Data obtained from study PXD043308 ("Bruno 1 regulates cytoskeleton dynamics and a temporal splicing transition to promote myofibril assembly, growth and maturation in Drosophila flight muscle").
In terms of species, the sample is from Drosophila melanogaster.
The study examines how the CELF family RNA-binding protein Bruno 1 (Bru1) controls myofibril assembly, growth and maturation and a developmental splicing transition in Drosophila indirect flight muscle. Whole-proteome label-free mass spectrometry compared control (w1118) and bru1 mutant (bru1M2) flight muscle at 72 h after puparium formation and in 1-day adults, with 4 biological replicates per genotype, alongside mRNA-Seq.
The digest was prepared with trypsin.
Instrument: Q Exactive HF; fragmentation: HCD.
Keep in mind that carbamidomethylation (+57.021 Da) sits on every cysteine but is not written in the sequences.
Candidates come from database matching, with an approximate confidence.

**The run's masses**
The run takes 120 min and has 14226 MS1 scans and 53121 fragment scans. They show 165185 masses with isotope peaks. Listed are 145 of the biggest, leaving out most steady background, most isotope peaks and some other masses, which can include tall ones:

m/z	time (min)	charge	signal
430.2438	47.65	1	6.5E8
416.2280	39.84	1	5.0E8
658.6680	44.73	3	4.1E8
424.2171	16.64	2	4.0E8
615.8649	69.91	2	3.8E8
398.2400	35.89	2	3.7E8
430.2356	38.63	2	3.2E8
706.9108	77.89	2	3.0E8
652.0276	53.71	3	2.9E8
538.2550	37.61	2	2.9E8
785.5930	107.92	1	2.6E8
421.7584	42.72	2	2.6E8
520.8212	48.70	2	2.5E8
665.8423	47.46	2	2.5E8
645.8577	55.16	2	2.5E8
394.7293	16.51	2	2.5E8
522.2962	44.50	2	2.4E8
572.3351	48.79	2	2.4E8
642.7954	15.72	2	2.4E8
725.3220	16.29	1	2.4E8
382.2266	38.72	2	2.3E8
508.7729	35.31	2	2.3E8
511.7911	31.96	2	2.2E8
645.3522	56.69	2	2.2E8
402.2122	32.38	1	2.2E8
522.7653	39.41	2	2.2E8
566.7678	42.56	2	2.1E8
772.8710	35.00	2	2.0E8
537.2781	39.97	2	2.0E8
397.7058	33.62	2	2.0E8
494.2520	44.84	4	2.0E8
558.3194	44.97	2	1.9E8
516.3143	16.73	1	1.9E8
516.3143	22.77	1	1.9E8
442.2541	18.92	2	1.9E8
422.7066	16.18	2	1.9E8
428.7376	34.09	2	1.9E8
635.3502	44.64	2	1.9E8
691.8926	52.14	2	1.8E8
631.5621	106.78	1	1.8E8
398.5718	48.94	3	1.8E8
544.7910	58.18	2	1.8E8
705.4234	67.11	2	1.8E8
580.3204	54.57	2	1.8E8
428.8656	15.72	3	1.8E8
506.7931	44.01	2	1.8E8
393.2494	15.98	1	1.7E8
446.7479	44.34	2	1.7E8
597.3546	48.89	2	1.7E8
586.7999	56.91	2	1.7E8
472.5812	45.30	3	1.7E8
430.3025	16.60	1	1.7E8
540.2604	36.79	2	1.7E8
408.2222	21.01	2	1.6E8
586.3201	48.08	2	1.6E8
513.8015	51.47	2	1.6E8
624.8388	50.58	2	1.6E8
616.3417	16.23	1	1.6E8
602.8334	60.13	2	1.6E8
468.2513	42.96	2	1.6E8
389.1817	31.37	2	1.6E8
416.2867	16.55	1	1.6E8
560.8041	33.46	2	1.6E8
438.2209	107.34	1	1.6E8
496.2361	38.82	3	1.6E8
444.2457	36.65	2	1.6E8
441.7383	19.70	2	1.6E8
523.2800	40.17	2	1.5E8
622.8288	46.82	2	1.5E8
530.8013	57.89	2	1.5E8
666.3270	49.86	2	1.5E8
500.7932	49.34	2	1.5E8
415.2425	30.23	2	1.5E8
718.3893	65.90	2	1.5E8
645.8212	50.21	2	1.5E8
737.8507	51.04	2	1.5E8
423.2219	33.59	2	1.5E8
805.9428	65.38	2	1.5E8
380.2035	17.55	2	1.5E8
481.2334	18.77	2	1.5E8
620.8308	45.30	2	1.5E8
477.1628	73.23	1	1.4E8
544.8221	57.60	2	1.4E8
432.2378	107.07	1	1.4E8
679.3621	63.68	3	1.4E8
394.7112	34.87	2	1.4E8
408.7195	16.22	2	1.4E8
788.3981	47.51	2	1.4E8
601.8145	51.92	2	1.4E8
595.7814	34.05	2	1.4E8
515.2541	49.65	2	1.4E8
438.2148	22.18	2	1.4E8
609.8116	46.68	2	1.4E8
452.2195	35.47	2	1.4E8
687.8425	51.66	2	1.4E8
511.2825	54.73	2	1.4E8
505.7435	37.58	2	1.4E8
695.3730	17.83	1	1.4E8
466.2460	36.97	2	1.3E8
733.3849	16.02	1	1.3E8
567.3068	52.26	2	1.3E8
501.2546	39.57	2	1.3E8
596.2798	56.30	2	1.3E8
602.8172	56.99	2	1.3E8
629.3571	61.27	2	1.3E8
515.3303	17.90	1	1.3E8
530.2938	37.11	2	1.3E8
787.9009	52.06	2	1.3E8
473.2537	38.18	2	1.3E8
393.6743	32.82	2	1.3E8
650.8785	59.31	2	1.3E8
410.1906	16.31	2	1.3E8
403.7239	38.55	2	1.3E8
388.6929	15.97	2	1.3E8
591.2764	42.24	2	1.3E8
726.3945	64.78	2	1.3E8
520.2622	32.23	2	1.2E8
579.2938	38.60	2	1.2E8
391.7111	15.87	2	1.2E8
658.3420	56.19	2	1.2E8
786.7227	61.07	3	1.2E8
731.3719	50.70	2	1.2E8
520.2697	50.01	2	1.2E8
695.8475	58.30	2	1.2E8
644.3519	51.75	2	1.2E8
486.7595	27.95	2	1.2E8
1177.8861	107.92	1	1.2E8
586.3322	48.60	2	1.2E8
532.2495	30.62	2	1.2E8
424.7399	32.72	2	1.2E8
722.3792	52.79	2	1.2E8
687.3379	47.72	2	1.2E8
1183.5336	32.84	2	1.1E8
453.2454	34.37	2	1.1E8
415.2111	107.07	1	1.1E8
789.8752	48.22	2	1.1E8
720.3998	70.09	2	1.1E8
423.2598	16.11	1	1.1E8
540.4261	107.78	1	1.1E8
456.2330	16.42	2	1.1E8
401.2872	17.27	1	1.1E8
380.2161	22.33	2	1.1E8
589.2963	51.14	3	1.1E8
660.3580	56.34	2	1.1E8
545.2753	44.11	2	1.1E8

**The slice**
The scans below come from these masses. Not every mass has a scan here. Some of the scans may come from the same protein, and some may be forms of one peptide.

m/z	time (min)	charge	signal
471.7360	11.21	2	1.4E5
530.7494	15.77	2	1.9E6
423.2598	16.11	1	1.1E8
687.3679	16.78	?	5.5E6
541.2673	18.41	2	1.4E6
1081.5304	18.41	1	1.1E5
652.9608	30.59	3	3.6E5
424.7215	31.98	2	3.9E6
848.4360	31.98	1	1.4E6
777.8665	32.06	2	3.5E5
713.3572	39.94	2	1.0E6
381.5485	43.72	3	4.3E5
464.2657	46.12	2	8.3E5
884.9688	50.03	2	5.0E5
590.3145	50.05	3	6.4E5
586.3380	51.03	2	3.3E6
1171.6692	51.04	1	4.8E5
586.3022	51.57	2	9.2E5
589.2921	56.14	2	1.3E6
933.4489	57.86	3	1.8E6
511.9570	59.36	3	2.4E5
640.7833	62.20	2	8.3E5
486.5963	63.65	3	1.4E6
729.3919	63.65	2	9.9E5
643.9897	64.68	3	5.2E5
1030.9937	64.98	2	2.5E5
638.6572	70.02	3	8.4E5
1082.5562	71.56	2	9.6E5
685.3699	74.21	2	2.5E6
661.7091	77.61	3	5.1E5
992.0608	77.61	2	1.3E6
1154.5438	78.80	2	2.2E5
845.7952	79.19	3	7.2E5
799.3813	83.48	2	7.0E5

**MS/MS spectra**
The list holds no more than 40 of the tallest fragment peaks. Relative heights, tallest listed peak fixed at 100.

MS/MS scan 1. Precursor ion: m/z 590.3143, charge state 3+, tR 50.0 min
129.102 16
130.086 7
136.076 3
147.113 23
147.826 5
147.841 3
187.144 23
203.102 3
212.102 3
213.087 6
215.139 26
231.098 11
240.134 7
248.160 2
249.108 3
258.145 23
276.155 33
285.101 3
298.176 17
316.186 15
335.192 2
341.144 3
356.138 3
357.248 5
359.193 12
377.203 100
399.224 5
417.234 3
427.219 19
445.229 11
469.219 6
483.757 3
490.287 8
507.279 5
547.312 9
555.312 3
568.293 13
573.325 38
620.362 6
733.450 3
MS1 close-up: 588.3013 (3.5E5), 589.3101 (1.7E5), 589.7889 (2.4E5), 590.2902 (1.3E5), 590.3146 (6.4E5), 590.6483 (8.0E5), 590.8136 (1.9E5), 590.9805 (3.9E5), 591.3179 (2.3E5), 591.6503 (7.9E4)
Assigned peaks: y1+ at 147.113, y2+ at 248.160, y3+ at 335.192, y5+ at 507.279, y6+ at 620.362, y7+ at 733.450, b2+ at 285.101, b3+ at 356.138, b4+ at 469.219, b5+ at 568.293, y1-H2O+ at 129.102, y1-NH3+ at 130.086
Sequences that fit:
- M(ox)HALVPNEQLLATSTK 99%
Source protein: Transmembrane GTPase Marf (Marf, Q7YU24)

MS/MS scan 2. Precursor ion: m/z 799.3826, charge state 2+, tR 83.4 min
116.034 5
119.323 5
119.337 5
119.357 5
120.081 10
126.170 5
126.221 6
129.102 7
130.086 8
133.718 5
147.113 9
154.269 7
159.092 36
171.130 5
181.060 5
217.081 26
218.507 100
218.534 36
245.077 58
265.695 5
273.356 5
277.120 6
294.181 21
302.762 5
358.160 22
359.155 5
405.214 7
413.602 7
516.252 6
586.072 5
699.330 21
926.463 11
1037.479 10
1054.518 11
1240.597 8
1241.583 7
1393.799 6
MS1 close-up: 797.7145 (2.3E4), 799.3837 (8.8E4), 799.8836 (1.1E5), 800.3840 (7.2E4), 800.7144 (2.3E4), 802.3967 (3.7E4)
Assigned peaks: y1+ at 147.113, y2+ at 294.181, y5+ at 699.330, y7+ at 926.463, y8+ at 1054.518, y9+ at 1240.597, b2+ at 245.077, b3+ at 358.160, y1-H2O+ at 129.102, y1-NH3+ at 130.086, y3-H2O+ at 405.214, a2+ at 217.081, int. FE at 277.120, imm. F at 120.081, imm. W at 159.092
Sequences that fit:
- DELWQNIFEEFK 99%
Source protein: GH07914p (BG:DS00941.11, Q961T9)

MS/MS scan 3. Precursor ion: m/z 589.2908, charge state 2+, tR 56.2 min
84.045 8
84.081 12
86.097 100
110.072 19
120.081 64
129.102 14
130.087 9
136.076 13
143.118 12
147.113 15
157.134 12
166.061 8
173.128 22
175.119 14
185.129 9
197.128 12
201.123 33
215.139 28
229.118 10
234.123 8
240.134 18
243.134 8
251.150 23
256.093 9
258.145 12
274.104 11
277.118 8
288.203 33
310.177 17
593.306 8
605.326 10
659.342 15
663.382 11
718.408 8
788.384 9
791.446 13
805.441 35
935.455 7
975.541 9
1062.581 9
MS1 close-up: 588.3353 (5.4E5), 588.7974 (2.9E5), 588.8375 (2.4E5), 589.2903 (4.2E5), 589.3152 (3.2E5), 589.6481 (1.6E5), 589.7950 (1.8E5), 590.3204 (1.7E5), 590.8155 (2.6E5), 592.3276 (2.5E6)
Assigned peaks: y1+ at 147.113, y2+ at 310.177, y5+ at 659.342, y6+ at 788.384, y7+ at 935.455, b2+ at 243.134, y1-H2O+ at 129.102, y1-NH3+ at 130.087, a2+ at 215.139, int. FE at 277.118, imm. E-H2O at 84.045, imm. K-NH3 at 84.081, imm. L/I at 86.097, imm. F at 120.081, imm. Y at 136.076
Sequences that fit:
- ELFESYVYK 99%
Source protein: Transmembrane GTPase Marf (Marf, Q7YU24)

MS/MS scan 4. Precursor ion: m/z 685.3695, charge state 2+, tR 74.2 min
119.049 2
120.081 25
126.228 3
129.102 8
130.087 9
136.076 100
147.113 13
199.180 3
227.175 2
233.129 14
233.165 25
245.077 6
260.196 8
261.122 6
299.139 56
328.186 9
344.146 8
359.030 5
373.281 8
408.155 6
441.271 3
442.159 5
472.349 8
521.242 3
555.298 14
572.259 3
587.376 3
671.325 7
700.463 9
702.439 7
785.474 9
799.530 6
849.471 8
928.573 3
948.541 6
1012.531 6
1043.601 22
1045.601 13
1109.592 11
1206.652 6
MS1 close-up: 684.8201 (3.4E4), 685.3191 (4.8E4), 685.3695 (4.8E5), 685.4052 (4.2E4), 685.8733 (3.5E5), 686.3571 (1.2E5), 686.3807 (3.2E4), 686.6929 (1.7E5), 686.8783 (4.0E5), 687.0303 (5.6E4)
Assigned peaks: y1+ at 147.113, y2+ at 260.196, y3+ at 373.281, y4+ at 472.349, y5+ at 587.376, y6+ at 700.463, y7+ at 799.530, y8+ at 928.573, y9+ at 1043.601, y10+ at 1206.652, b3+ at 442.159, y1-H2O+ at 129.102, y1-NH3+ at 130.087, a2+ at 299.139, int. LL-CO at 199.180, int. LL at 227.175, int. DE at 245.077, int. VLD at 328.186, int. DEV at 344.146, int. LDVL at 441.271, imm. Y at 136.076
Sequences that fit:
- YYDEVLDVLLK 99%
Source protein: LD40450p (Dmel\CG11309, Q9VP51)

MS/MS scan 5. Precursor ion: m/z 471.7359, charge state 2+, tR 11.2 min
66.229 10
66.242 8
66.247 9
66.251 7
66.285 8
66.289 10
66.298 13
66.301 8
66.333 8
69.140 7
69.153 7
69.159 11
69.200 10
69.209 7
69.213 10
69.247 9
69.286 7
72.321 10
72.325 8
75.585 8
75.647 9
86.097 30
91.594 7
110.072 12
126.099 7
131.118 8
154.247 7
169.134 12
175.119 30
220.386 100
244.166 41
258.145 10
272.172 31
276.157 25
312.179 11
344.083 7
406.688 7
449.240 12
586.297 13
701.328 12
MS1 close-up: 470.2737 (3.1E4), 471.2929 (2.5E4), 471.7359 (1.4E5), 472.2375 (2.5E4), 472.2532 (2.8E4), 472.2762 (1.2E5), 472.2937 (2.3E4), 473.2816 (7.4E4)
Assigned peaks: y1+ at 175.119, y2+ at 312.179, y3+ at 449.240, y4+ at 586.297, y5+ at 701.328, imm. L/I at 86.097, imm. H at 110.072
Sequences that fit:
- LQDHHHR 99%
Source protein: Uncharacterized protein, isoform D (anon-WO0242455.53, A1Z7S4)

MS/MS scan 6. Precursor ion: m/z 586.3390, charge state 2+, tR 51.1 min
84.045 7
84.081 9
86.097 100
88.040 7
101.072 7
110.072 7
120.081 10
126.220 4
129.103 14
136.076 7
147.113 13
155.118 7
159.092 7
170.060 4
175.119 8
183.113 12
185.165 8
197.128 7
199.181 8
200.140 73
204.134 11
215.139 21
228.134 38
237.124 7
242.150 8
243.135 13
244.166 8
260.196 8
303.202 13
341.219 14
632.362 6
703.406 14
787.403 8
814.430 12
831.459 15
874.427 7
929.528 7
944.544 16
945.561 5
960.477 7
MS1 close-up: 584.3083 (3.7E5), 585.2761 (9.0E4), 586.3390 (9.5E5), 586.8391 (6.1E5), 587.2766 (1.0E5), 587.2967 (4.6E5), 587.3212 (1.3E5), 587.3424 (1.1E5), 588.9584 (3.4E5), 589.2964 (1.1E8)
Assigned peaks: y1+ at 147.113, y2+ at 204.134, y3+ at 303.202, y6+ at 632.362, y7+ at 703.406, y8+ at 831.459, y9+ at 944.544, b2+ at 228.134, b3+ at 341.219, y1-H2O+ at 129.103, y8-NH3+ at 814.430, a2+ at 200.140, int. TI-H2O at 197.128, int. TI at 215.139, int. IQ at 242.150, imm. Q-NH3 at 84.045, imm. K-NH3 at 84.081, imm. L/I at 86.097, imm. D at 88.040, imm. Q at 101.072
Sequences that fit:
- NLIQADTIVGK 99%
Source protein: Dolichyl-diphosphooligosaccharide--protein glycosyltransferase 48 kDa subunit (Ost48, Q24319)

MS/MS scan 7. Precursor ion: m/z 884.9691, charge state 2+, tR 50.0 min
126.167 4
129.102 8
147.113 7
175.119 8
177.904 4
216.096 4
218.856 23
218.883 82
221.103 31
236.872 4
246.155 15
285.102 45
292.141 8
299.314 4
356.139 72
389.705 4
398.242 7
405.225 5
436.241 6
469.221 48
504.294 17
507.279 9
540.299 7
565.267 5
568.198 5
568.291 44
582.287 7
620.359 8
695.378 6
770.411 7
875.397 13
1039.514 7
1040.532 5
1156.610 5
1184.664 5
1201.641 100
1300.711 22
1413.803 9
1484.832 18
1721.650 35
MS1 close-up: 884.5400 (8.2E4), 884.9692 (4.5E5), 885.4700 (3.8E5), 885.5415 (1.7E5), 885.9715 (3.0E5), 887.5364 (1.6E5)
The same neutral mass as scan 1, in a different charge state and at about the same time. The peaks in common include scan 1's b2+, b3+, b4+, b5+, y1+, y5+ and y6+.
Assigned peaks: y1+ at 147.113, y4+ at 436.241, y5+ at 507.279, y6+ at 620.359, y11+ at 1201.641, y12+ at 1300.711, y13+ at 1413.803, y14+ at 1484.832, b2+ at 285.102, b3+ at 356.139, b4+ at 469.221, b5+ at 568.291, y1-H2O+ at 129.102, b2-CH4SO+ at 221.103, b3-CH4SO+ at 292.141, b4-CH4SO+ at 405.225, b5-CH4SO+ at 504.294, a5+ at 540.299, int. PNEQL at 582.287
Sequences that fit:
- M(ox)HALVPNEQLLATSTK 99%
Source protein: Transmembrane GTPase Marf (Marf, Q7YU24)

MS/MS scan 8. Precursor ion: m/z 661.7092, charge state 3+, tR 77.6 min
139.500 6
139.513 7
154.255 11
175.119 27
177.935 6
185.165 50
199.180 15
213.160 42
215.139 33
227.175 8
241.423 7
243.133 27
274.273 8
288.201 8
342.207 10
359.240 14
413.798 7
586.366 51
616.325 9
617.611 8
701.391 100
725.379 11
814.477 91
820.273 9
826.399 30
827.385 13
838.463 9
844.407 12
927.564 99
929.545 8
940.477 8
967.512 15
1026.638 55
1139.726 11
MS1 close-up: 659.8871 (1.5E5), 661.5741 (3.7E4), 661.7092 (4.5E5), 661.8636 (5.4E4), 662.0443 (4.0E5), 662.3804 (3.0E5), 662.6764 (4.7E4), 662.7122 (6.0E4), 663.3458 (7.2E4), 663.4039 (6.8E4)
Assigned peaks: y1+ at 175.119, y2+ at 288.201, y3+ at 359.240, y5+ at 586.366, y6+ at 701.391, y7+ at 814.477, y8+ at 927.564, y9+ at 1026.638, y10+ at 1139.726, b2+ at 213.160, b3+ at 342.207, b8+ at 844.407, b8-H2O+ at 826.399, b8-NH3+ at 827.385, b9-NH3+ at 940.477, a2+ at 185.165, int. LL-CO at 199.180, int. TL at 215.139, int. LL at 227.175, int. LE at 243.133
Sequences that fit:
- VLETDANTLVLLDNLAIR 99%
Source protein: Dolichyl-diphosphooligosaccharide--protein glycosyltransferase 48 kDa subunit (Ost48, Q24319)

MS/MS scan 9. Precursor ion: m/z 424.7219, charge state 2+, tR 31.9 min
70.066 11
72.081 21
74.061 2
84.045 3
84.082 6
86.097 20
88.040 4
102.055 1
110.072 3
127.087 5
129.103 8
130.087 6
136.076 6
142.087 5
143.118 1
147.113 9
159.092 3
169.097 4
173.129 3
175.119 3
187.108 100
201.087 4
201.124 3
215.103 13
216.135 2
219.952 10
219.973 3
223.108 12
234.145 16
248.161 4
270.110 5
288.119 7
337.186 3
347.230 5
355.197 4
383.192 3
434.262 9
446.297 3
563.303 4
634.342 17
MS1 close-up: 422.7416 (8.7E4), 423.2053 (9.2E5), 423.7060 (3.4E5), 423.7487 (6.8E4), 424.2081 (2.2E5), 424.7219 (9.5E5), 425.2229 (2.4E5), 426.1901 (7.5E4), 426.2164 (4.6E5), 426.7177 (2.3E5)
Assigned peaks: y1+ at 147.113, y2+ at 234.145, y3+ at 347.230, y4+ at 434.262, y5+ at 563.303, y6+ at 634.342, b2+ at 215.103, y1-H2O+ at 129.103, y1-NH3+ at 130.087, y2-H2O+ at 216.135, a1+ at 88.040, a2+ at 187.108, int. SI-CO at 173.129, int. AE at 201.087, int. SI at 201.124, int. AES-H2O at 270.110, int. AES at 288.119, imm. V at 72.081, imm. E-H2O at 84.045, imm. K-NH3 at 84.082, imm. L/I at 86.097, imm. E at 102.055
Sequences that fit:
- DVAESISK 99%
Source protein: Dolichyl-diphosphooligosaccharide--protein glycosyltransferase 48 kDa subunit (Ost48, Q24319)

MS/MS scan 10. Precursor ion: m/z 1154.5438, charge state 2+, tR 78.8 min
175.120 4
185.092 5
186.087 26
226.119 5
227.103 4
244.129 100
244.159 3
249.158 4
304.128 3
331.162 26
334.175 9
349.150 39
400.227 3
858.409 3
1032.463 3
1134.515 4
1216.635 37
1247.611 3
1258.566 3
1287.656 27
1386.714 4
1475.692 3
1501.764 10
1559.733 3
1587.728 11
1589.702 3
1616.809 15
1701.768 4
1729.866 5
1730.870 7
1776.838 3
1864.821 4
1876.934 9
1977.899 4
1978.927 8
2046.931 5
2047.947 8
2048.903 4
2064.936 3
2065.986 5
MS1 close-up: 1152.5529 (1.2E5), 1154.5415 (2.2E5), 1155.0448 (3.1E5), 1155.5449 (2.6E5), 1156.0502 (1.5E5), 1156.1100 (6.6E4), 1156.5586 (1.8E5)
Assigned peaks: y2+ at 244.129, y3+ at 331.162, y7+ at 858.409, y9+ at 1134.515, y10+ at 1247.611, y12+ at 1475.692, b2+ at 186.087, b3+ at 349.150, b13+ at 1587.728, b14+ at 1701.768, b15+ at 1864.821, b16+ at 1977.899, b17+ at 2064.936, y2-H2O+ at 226.119, y2-NH3+ at 227.103, b17-H2O+ at 2046.931, b17-NH3+ at 2047.947, a13+ at 1559.733, int. SP at 185.092
Sequences that fit:
- ANYIQNELDIFEHNYISPQ 99%
Source protein: Transmembrane GTPase Marf (Marf, Q7YU24)

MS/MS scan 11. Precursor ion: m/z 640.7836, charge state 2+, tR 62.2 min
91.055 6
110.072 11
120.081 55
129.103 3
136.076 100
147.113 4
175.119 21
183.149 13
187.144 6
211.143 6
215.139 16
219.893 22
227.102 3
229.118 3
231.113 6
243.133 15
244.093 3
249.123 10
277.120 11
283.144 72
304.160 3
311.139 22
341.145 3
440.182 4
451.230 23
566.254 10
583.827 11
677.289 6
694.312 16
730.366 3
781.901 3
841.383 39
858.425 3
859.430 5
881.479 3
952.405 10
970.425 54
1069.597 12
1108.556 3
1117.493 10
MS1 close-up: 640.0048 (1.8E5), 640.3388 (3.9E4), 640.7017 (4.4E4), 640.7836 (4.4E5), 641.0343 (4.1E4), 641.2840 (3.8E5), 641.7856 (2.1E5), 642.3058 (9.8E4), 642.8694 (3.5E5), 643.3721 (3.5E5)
Assigned peaks: y1+ at 175.119, y2+ at 304.160, y3+ at 451.230, y4+ at 566.254, y5+ at 694.312, y6+ at 841.383, y7+ at 970.425, y8+ at 1117.493, b2+ at 311.139, b3+ at 440.182, y5-NH3+ at 677.289, a2+ at 283.144, int. QD at 244.093, int. FE-CO at 249.123, int. FE at 277.120, imm. F at 120.081, imm. Y at 136.076
Sequences that fit:
- YFEFQDFER 99%
Source protein: Transmembrane GTPase Marf (Marf, Q7YU24)

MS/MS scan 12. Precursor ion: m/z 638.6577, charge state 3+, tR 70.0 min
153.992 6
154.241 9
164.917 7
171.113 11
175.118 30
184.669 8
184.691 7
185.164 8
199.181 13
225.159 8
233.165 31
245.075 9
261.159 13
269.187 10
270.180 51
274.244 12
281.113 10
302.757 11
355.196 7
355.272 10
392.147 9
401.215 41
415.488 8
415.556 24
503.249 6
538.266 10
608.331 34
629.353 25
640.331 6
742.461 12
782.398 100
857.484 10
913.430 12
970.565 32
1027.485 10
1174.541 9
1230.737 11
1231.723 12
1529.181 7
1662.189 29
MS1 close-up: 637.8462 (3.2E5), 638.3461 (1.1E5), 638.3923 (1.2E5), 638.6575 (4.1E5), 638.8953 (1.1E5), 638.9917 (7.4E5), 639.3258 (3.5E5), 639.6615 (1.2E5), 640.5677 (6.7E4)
Assigned peaks: y1+ at 175.118, y3+ at 401.215, y4+ at 538.266, y6+ at 782.398, y7+ at 913.430, y8+ at 1027.485, y9+ at 1174.541, b2+ at 171.113, b3+ at 270.180, int. DE at 245.075, int. DEF at 392.147
Sequences that fit:
- LGVLIDEFNMPFHPER 99%
Source protein: Transmembrane GTPase Marf (Marf, Q7YU24)

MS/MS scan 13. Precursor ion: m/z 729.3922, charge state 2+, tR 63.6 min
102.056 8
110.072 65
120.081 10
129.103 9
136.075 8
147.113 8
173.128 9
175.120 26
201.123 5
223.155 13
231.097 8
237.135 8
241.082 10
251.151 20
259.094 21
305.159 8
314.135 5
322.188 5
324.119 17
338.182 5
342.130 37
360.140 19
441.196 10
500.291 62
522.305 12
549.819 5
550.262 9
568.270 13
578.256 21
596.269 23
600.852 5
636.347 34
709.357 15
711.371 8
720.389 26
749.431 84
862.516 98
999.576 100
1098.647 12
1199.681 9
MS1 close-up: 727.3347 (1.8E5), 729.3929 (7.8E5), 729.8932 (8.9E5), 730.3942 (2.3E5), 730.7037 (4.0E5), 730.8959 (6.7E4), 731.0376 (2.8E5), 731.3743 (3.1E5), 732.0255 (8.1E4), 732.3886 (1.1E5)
Assigned peaks: y1+ at 175.120, y2+ at 322.188, y4+ at 522.305, y5+ at 636.347, y6+ at 749.431, y7+ at 862.516, y8+ at 999.576, y8++ at 500.291, y9+ at 1098.647, y10+ at 1199.681, b2+ at 259.094, b3+ at 360.140, b5+ at 596.269, b6+ at 709.357, y2-NH3+ at 305.159, b2-H2O+ at 241.082, b3-H2O+ at 342.130, b4-H2O+ at 441.196, b5-H2O+ at 578.256, a1+ at 102.056, a2+ at 231.097, a5+ at 568.270, prec-H2O++ at 720.389, int. TV-CO at 173.128, int. TV at 201.123, int. HL-CO at 223.155, int. VH at 237.135, int. HL at 251.151, int. TVH at 338.182, imm. H at 110.072, imm. F at 120.081
Sequences that fit:
- EETVHLLNSLFR 99%
Source protein: GH07914p (BG:DS00941.11, Q961T9)

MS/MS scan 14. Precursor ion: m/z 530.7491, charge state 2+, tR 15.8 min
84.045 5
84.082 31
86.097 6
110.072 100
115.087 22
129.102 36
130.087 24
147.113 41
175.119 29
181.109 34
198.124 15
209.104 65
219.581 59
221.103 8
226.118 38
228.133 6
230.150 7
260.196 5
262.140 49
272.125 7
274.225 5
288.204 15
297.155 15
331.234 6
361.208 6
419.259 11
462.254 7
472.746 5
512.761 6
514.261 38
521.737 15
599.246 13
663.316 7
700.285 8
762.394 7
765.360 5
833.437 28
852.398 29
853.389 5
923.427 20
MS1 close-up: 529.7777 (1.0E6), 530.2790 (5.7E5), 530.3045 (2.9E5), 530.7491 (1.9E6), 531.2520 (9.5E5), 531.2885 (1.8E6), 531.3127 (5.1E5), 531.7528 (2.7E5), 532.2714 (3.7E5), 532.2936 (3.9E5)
Assigned peaks: y1+ at 147.113, y2+ at 262.140, y3+ at 361.208, y4+ at 462.254, y7+ at 765.360, y8+ at 852.398, y9+ at 923.427, b2+ at 209.104, b6+ at 599.246, b7+ at 700.285, y1-H2O+ at 129.102, y1-NH3+ at 130.087, a2+ at 181.109, prec-H2O++ at 521.737, imm. K-NH3 at 84.082, imm. H at 110.072
Sequences that fit:
- HASSTDTVDK 99%
Source protein: Transmembrane GTPase Marf (Marf, Q7YU24)

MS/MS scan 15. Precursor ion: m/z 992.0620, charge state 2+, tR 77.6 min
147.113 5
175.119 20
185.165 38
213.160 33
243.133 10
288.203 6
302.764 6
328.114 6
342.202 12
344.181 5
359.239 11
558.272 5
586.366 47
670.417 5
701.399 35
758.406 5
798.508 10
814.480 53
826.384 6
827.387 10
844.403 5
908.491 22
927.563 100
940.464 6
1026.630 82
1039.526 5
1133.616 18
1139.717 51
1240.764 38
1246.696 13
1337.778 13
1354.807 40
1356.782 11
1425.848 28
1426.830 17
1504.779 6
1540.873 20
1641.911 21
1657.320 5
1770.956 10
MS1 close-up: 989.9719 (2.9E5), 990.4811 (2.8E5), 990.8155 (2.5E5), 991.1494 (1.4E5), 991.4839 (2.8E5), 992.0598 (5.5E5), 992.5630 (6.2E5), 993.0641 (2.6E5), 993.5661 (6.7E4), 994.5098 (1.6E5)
The same neutral mass as scan 8, in a different charge state and at about the same time. The peaks in common include scan 8's y2+, y3+, y5+, y6+, y7+, y8+, y9+ and y10+.
Assigned peaks: y1+ at 175.119, y2+ at 288.203, y3+ at 359.239, y5+ at 586.366, y6+ at 701.399, y7+ at 814.480, y8+ at 927.563, y9+ at 1026.630, y10+ at 1139.717, y11+ at 1240.764, y12+ at 1354.807, y13+ at 1425.848, y14+ at 1540.873, y15+ at 1641.911, y16+ at 1770.956, b2+ at 213.160, b3+ at 342.202, b5+ at 558.272, b8+ at 844.403, y12-NH3+ at 1337.778, b8-H2O+ at 826.384, b8-NH3+ at 827.387, b9-NH3+ at 940.464, b10-NH3+ at 1039.526, a2+ at 185.165, int. LE at 243.133, int. LET at 344.181
Sequences that fit:
- VLETDANTLVLLDNLAIR 99%
Source protein: Dolichyl-diphosphooligosaccharide--protein glycosyltransferase 48 kDa subunit (Ost48, Q24319)

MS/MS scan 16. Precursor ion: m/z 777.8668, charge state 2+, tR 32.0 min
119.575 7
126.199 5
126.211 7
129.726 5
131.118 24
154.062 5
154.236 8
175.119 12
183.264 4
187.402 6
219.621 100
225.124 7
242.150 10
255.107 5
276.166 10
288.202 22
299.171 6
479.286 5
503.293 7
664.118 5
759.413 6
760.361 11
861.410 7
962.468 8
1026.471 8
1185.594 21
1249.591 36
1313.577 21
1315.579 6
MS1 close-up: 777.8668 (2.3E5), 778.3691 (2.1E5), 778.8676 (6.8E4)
Assigned peaks: y1+ at 175.119, y2+ at 276.166, y4+ at 503.293, y8+ at 1026.471, y11+ at 1313.577, b2+ at 242.150, b3+ at 299.171, y8-CH4SO+ at 962.468, y11-CH4SO+ at 1249.591, b2-NH3+ at 225.124
Sequences that fit:
- IQGTETQM(ox)M(ox)QVTR 99%
Source protein: Transmembrane GTPase Marf (Marf, Q7YU24)

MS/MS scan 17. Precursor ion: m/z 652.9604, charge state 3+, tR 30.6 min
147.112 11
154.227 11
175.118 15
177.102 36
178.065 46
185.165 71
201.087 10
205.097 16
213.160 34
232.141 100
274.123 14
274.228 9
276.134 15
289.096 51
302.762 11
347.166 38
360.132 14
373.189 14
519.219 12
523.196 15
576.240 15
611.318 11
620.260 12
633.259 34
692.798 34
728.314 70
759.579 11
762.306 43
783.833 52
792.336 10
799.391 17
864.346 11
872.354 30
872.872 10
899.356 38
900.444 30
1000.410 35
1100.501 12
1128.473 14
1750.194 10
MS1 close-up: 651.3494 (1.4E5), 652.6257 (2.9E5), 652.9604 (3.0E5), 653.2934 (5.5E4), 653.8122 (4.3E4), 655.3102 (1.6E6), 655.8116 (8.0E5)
Assigned peaks: y1+ at 175.118, y2+ at 232.141, y3+ at 347.166, y5+ at 519.219, y6+ at 633.259, y7+ at 762.306, y8+ at 899.356, y9+ at 1000.410, y10+ at 1128.473, y13++ at 692.798, y14++ at 728.314, y15++ at 792.336, y16++ at 872.354, b2+ at 213.160, b3+ at 373.189, y11-NH3++ at 620.260, y15-NH3++ at 783.833, a2+ at 185.165, int. LC at 274.123, int. CQ at 289.096, int. CQA at 360.132
Sequences that fit:
- VLCQAGAQQTHENGDDGR as its M+1 isotope 99%
Source protein: Dystrophin, isoforms A/C/F/G/H (Dys, Q9VDW6)

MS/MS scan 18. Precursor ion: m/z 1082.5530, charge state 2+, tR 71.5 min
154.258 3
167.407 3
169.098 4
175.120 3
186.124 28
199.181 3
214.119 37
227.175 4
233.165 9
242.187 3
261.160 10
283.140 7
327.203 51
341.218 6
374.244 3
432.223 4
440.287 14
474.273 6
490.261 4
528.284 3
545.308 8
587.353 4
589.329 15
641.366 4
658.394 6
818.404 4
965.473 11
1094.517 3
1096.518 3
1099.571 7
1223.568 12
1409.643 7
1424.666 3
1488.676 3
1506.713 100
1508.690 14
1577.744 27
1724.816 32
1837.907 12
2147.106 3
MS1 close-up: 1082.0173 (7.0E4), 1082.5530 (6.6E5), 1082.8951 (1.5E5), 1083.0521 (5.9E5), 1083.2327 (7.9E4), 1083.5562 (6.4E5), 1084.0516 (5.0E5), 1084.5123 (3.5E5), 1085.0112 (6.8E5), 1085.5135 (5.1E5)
Assigned peaks: y1+ at 175.120, y4+ at 490.261, y5+ at 589.329, y8+ at 818.404, y9+ at 965.473, y10+ at 1094.517, y11+ at 1223.568, y13+ at 1409.643, y14+ at 1506.713, y15+ at 1577.744, y16+ at 1724.816, y17+ at 1837.907, b2+ at 214.119, b3+ at 327.203, b4+ at 440.287, b5+ at 587.353, b6+ at 658.394, b6-NH3+ at 641.366, a2+ at 186.124, int. AP at 169.098, int. II-CO at 199.181, int. II at 227.175, int. IF-CO at 233.165, int. IF at 261.160, int. IIF at 374.244
Sequences that fit:
- NVIIFAPSVEEFGGDVSVER 99%
Source protein: Dolichyl-diphosphooligosaccharide--protein glycosyltransferase 48 kDa subunit (Ost48, Q24319)

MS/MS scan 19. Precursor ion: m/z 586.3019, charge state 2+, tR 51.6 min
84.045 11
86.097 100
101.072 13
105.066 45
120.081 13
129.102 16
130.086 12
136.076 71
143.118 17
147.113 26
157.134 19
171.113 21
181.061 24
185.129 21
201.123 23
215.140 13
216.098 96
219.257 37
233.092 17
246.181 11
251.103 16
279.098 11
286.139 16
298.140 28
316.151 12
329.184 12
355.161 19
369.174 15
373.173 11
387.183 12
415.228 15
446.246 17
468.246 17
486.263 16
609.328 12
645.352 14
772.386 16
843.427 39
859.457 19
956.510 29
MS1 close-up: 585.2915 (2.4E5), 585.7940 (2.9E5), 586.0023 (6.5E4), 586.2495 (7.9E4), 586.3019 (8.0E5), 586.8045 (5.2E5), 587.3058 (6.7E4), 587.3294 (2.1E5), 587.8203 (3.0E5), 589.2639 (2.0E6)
Assigned peaks: y1+ at 147.113, y2+ at 246.181, y5+ at 609.328, y6+ at 772.386, y7+ at 843.427, y8+ at 956.510, b2+ at 216.098, b3+ at 329.184, y1-H2O+ at 129.102, y1-NH3+ at 130.086, int. IA-CO at 157.134, int. IA at 185.129, int. SEV-H2O at 298.140, int. SEV at 316.151, imm. E-H2O at 84.045, imm. L/I at 86.097, imm. Q at 101.072, imm. F at 120.081, imm. Y at 136.076
Sequences that fit:
- SQIAYFSEVK 99%
Source protein: GH07914p (BG:DS00941.11, Q961T9)

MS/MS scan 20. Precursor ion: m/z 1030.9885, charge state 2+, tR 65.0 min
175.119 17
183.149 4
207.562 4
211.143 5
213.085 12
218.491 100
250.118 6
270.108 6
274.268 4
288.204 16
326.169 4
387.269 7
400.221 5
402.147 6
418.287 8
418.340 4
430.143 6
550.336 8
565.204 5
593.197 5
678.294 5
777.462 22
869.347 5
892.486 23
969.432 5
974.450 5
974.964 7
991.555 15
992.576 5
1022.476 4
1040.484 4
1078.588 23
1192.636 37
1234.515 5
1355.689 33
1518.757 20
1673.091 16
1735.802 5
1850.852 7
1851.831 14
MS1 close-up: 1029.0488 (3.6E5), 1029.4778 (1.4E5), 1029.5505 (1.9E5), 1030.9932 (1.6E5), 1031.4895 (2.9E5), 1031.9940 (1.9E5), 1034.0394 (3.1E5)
Assigned peaks: y1+ at 175.119, y2+ at 288.204, y3+ at 387.269, y4+ at 550.336, y6+ at 777.462, y7+ at 892.486, y8+ at 991.555, y9+ at 1078.588, y10+ at 1192.636, y11+ at 1355.689, y12+ at 1518.757, y14+ at 1735.802, y15+ at 1850.852, y16++ at 974.450, b2+ at 211.143, b3+ at 326.169, b7+ at 869.347, a2+ at 183.149, prec-NH3++ at 1022.476, int. PD at 213.085, int. PDG at 270.108
Sequences that fit:
- LPDGCYYNSVDNLYVIR 99%
Source protein: LD40450p (Dmel\CG11309, Q9VP51)

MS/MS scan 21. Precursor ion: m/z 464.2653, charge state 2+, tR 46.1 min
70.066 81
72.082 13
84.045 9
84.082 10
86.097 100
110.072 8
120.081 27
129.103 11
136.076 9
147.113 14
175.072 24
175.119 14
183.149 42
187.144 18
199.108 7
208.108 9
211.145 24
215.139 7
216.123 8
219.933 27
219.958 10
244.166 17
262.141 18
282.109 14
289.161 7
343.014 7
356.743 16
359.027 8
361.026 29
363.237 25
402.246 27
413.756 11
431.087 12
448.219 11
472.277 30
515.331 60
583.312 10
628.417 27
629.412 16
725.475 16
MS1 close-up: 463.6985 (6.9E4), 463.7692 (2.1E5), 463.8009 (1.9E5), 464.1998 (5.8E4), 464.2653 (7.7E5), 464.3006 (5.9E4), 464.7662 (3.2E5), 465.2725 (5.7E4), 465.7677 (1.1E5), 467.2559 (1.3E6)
Assigned peaks: y1+ at 175.119, y2+ at 289.161, y3+ at 402.246, y4+ at 515.331, y5+ at 628.417, y6++ at 363.237, b3-H2O+ at 282.109, a2+ at 175.072, int. PL-CO at 183.149, int. PL at 211.145, imm. P at 70.066, imm. L/I at 86.097
Sequences that fit:
- DSPLLINR 99%
Source protein: GH07914p (BG:DS00941.11, Q961T9)

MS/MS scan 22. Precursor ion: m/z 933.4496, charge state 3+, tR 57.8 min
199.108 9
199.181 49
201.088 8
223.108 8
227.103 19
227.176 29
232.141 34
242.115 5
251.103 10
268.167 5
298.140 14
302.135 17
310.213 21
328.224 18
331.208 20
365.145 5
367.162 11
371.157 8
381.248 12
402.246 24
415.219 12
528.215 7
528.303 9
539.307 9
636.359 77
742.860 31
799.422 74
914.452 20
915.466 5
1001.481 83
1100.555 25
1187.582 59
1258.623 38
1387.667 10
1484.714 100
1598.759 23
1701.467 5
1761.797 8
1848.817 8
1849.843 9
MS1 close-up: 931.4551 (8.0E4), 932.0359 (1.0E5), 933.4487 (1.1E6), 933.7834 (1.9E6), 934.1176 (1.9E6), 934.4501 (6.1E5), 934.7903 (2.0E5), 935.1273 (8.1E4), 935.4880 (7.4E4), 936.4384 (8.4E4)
Assigned peaks: y2+ at 232.141, y3+ at 331.208, y4+ at 402.246, y5+ at 539.307, y6+ at 636.359, y7+ at 799.422, y8+ at 914.452, y9+ at 1001.481, y10+ at 1100.555, y11+ at 1187.582, y12+ at 1258.623, y13+ at 1387.667, y14+ at 1484.714, y14++ at 742.860, y15+ at 1598.759, b2+ at 227.176, b3+ at 328.224, b5+ at 528.303, b3-H2O+ at 310.213, b4-H2O+ at 381.248, a2+ at 199.181, int. PE-CO at 199.108, int. AE at 201.088, int. YS-CO at 223.108, int. PE at 227.103, int. YS at 251.103, int. PEA at 298.140, int. TAE at 302.135, int. SYN at 365.145, int. LTAE at 415.219
Sequences that fit:
- LLTAESTAYSYNPEASVSDYPHAVGR 99%
Source protein: Dolichyl-diphosphooligosaccharide--protein glycosyltransferase 48 kDa subunit (Ost48, Q24319)

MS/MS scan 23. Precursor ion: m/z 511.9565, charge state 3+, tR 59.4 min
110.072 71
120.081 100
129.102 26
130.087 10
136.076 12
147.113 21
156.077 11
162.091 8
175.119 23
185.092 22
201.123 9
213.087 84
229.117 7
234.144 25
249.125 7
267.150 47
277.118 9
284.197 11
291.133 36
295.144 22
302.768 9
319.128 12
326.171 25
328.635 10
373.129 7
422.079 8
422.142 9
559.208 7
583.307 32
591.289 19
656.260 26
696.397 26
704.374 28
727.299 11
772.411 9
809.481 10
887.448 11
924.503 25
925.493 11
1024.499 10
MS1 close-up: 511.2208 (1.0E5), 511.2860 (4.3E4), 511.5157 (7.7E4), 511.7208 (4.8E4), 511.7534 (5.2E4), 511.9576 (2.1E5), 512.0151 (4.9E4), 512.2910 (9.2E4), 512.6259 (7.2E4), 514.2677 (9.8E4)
Assigned peaks: y1+ at 175.119, y6+ at 772.411, y7+ at 887.448, y8+ at 1024.499, b3+ at 284.197, imm. H at 110.072
Sequences that fit:
- LGLLLHDCIQVPR 65%
Source protein: Dystrophin, isoforms A/C/F/G/H (Dys, Q9VDW6), if the peptide is right

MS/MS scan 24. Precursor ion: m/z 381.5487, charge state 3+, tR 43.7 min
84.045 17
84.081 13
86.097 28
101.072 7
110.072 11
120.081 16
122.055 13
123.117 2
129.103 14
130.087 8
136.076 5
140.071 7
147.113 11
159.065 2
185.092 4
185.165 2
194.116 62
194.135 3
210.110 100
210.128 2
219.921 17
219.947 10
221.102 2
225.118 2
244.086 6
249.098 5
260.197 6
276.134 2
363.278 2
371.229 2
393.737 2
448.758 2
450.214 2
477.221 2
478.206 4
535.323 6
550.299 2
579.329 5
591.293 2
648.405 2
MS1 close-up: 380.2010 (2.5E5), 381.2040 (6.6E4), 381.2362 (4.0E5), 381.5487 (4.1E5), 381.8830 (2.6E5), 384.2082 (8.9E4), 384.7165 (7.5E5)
Assigned peaks: no ion series assigned
Sequences that fit: unassigned

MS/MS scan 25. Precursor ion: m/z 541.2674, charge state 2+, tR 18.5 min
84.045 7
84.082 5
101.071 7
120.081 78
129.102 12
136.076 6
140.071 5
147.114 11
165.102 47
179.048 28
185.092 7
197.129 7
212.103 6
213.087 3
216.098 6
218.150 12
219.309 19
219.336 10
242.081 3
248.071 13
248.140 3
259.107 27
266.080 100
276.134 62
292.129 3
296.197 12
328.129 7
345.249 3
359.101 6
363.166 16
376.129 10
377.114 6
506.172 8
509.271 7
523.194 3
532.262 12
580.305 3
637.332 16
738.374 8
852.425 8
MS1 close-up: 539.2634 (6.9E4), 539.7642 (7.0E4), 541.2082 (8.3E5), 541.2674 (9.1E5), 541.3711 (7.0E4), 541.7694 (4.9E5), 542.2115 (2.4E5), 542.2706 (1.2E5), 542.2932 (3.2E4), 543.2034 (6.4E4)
Assigned peaks: y1+ at 147.114, y2+ at 218.150, y4+ at 509.271, y5+ at 580.305, y6+ at 637.332, y7+ at 738.374, y8+ at 852.425, y1-H2O+ at 129.102, b2-H2O+ at 212.103, b2-NH3+ at 213.087, a1+ at 101.071, prec-H2O++ at 532.262, imm. Q-NH3 at 84.045, imm. K-NH3 at 84.082, imm. Y at 136.076
Sequences that fit:
- QTNTGAYQAK 99%
Source protein: Dolichyl-diphosphooligosaccharide--protein glycosyltransferase 48 kDa subunit (Ost48, Q24319)

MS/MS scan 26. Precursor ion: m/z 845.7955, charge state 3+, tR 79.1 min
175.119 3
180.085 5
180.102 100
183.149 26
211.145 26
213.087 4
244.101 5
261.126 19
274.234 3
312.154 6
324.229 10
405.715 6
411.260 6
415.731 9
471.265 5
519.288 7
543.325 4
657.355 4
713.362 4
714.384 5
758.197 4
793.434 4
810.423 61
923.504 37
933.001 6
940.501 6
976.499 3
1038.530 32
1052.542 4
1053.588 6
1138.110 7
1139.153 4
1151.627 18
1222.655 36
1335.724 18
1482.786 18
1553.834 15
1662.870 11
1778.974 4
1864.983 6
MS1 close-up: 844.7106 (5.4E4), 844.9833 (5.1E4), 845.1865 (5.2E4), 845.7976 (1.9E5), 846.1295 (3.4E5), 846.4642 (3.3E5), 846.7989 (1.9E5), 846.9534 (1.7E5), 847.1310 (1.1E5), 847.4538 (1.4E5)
Assigned peaks: y1+ at 175.119, y5+ at 519.288, y7+ at 713.362, y8+ at 810.423, y8++ at 405.715, y9+ at 923.504, y10+ at 1038.530, y11+ at 1151.627, y12+ at 1222.655, y13+ at 1335.724, y14+ at 1482.786, y15+ at 1553.834, y18+ at 1864.983, y18++ at 933.001, y19++ at 976.499, y22++ at 1138.110, b2+ at 261.126, b4+ at 471.265, int. PL-CO at 183.149, int. PL at 211.145, int. PD at 213.087, int. PDV at 312.154, int. PLL at 324.229, int. PLLS at 411.260
Sequences that fit:
- LM(ox)PLLSPDVAFLAIDLPGHGLSSR 99%
Source protein: LD40450p (Dmel\CG11309, Q9VP51)

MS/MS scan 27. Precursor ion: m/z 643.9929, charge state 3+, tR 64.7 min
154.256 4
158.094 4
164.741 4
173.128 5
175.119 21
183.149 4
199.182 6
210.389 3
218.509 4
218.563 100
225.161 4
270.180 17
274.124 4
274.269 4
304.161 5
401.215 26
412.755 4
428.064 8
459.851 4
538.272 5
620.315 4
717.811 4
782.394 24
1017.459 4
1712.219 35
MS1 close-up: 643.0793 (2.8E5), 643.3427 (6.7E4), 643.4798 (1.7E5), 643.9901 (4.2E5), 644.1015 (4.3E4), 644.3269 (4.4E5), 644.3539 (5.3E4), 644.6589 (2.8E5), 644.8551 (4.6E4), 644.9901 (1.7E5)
Compared with scan 12, the neutral mass is about 16.01 Da heavier. Shared peaks include scan 12's b3+, y1+, y3+, y4+ and y6+.
Assigned peaks: y1+ at 175.119, y2+ at 304.161, y3+ at 401.215, y4+ at 538.272, y6+ at 782.394, y11++ at 717.811, b3+ at 270.180, y1-NH3+ at 158.094
Sequences that fit:
- LGVLIDEFNM(ox)PFHPER 90%
Source protein: Transmembrane GTPase Marf (Marf, Q7YU24)

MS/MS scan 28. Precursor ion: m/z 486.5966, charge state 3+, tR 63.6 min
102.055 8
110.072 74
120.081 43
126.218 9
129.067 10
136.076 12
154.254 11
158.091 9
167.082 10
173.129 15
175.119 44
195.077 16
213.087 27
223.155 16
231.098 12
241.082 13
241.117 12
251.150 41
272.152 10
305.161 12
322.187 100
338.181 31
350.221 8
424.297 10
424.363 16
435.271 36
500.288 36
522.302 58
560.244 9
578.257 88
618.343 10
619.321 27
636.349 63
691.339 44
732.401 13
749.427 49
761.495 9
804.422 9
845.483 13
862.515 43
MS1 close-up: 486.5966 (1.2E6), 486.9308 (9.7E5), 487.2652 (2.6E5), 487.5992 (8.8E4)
Same neutral mass as scan 13, in a different charge state and at about the same time. Recurring here: scan 13's y1+, y2+, y4+, y5+, y6+, y7+ and y8++.
Assigned peaks: y1+ at 175.119, y2+ at 322.187, y3+ at 435.271, y4+ at 522.302, y5+ at 636.349, y6+ at 749.427, y7+ at 862.515, y8++ at 500.288, y1-NH3+ at 158.091, y2-NH3+ at 305.161, y5-H2O+ at 618.343, y5-NH3+ at 619.321, y6-NH3+ at 732.401, y7-NH3+ at 845.483, b2-H2O+ at 241.082, b5-H2O+ at 578.257, b6-H2O+ at 691.339, b7-H2O+ at 804.422, a1+ at 102.055, a2+ at 231.098, int. HL-CO at 223.155, int. HL at 251.150, int. TVH at 338.181, int. VHL at 350.221, imm. H at 110.072, imm. F at 120.081
Sequences that fit:
- EETVHLLNSLFR 99%
Source protein: GH07914p (BG:DS00941.11, Q961T9)

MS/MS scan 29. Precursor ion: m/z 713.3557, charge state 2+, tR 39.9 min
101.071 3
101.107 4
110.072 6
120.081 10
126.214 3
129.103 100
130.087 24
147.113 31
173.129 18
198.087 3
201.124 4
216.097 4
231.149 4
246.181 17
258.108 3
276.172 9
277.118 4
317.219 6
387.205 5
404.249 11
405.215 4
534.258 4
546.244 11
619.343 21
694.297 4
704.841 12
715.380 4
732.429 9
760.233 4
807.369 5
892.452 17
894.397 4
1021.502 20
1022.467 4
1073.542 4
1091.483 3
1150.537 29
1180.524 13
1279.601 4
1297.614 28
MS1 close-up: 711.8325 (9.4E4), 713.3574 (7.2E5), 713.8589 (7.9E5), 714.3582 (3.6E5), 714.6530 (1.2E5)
Assigned peaks: y1+ at 147.113, y2+ at 246.181, y3+ at 317.219, y4+ at 404.249, y6+ at 619.343, y7+ at 732.429, y8+ at 892.452, y9+ at 1021.502, y10+ at 1150.537, y11+ at 1297.614, b2+ at 276.172, b3+ at 405.215, b4+ at 534.258, b5+ at 694.297, b6+ at 807.369, b7+ at 894.397, b8+ at 1022.467, b10+ at 1180.524, b11+ at 1279.601, y1-H2O+ at 129.103, y1-NH3+ at 130.087, b3-H2O+ at 387.205, b9-H2O+ at 1091.483, b9-H2O++ at 546.244, a1+ at 101.107, prec-NH3++ at 704.841, int. IS-CO at 173.129, int. SQ-H2O at 198.087, int. IS at 201.124, int. SQ at 216.097, int. FE at 277.118, imm. Q at 101.071, imm. F at 120.081
Sequences that fit:
- KFEECISQSAVK 99%
Source protein: Transmembrane GTPase Marf (Marf, Q7YU24)

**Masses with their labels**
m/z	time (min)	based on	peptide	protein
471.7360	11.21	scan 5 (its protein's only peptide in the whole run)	LQDHHHR	Uncharacterized protein, isoform D (A1Z7S4) (rests on one peptide)
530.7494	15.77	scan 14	HASSTDTVDK	Marf
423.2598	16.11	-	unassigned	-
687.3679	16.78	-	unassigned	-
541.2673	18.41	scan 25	QTNTGAYQAK	Ost48
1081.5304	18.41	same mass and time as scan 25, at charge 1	QTNTGAYQAK	Ost48
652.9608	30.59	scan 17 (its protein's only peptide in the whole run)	VLCQAGAQQTHENGDDGR as its M+1 isotope	Dys (rests on one peptide)
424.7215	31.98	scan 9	DVAESISK	Ost48
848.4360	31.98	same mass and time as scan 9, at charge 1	DVAESISK	Ost48
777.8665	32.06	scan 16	IQGTETQM(ox)M(ox)QVTR	Marf
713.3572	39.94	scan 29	KFEECISQSAVK	Marf
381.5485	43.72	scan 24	unassigned	-
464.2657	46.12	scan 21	DSPLLINR	GH07914p (Q961T9)
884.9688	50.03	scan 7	M(ox)HALVPNEQLLATSTK	Marf
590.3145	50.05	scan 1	M(ox)HALVPNEQLLATSTK	Marf
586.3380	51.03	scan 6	NLIQADTIVGK	Ost48
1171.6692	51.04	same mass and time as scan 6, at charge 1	NLIQADTIVGK	Ost48
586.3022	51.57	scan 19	SQIAYFSEVK	GH07914p (Q961T9)
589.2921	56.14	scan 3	ELFESYVYK	Marf
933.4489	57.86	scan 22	LLTAESTAYSYNPEASVSDYPHAVGR	Ost48
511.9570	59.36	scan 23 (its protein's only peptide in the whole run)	LGLLLHDCIQVPR (uncertain)	Dys, if the peptide is right (rests on one peptide)
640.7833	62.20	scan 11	YFEFQDFER	Marf
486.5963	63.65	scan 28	EETVHLLNSLFR	GH07914p (Q961T9)
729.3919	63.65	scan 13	EETVHLLNSLFR	GH07914p (Q961T9)
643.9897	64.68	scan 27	LGVLIDEFNM(ox)PFHPER	Marf
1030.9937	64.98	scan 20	LPDGCYYNSVDNLYVIR	LD40450p (Q9VP51)
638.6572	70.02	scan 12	LGVLIDEFNMPFHPER	Marf
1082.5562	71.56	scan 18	NVIIFAPSVEEFGGDVSVER	Ost48
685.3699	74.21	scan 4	YYDEVLDVLLK	LD40450p (Q9VP51)
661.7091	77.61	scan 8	VLETDANTLVLLDNLAIR	Ost48
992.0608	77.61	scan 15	VLETDANTLVLLDNLAIR	Ost48
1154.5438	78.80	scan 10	ANYIQNELDIFEHNYISPQ	Marf
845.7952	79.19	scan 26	LM(ox)PLLSPDVAFLAIDLPGHGLSSR	LD40450p (Q9VP51)
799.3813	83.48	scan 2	DELWQNIFEEFK	GH07914p (Q961T9)

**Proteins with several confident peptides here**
- Scans 1, 3, 7, 10, 11, 12, 14, 16, 27 and 29: 8 peptides of Transmembrane GTPase Marf (Marf, Q7YU24). These scans cover residues 24-33, 117-125, 375-395, 441-453, 481-496, 541-556 and 792-810 of its 810 residues.
- Scans 2, 13, 19, 21 and 28: 4 peptides of GH07914p (BG:DS00941.11, Q961T9). These scans cover residues 42-63 and 96-115 of its 170 residues.
- Scans 4, 20 and 26: 3 peptides of LD40450p (Dmel\CG11309, Q9VP51). These scans cover residues 86-126 and 294-304 of its 358 residues.
- Scans 6, 8, 9, 15, 18, 22 and 25: 6 peptides of Dolichyl-diphosphooligosaccharide--protein glycosyltransferase 48 kDa subunit (Ost48, Q24319). These scans cover residues 19-36, 75-94, 158-168, 197-222, 272-279 and 353-362 of its 449 residues.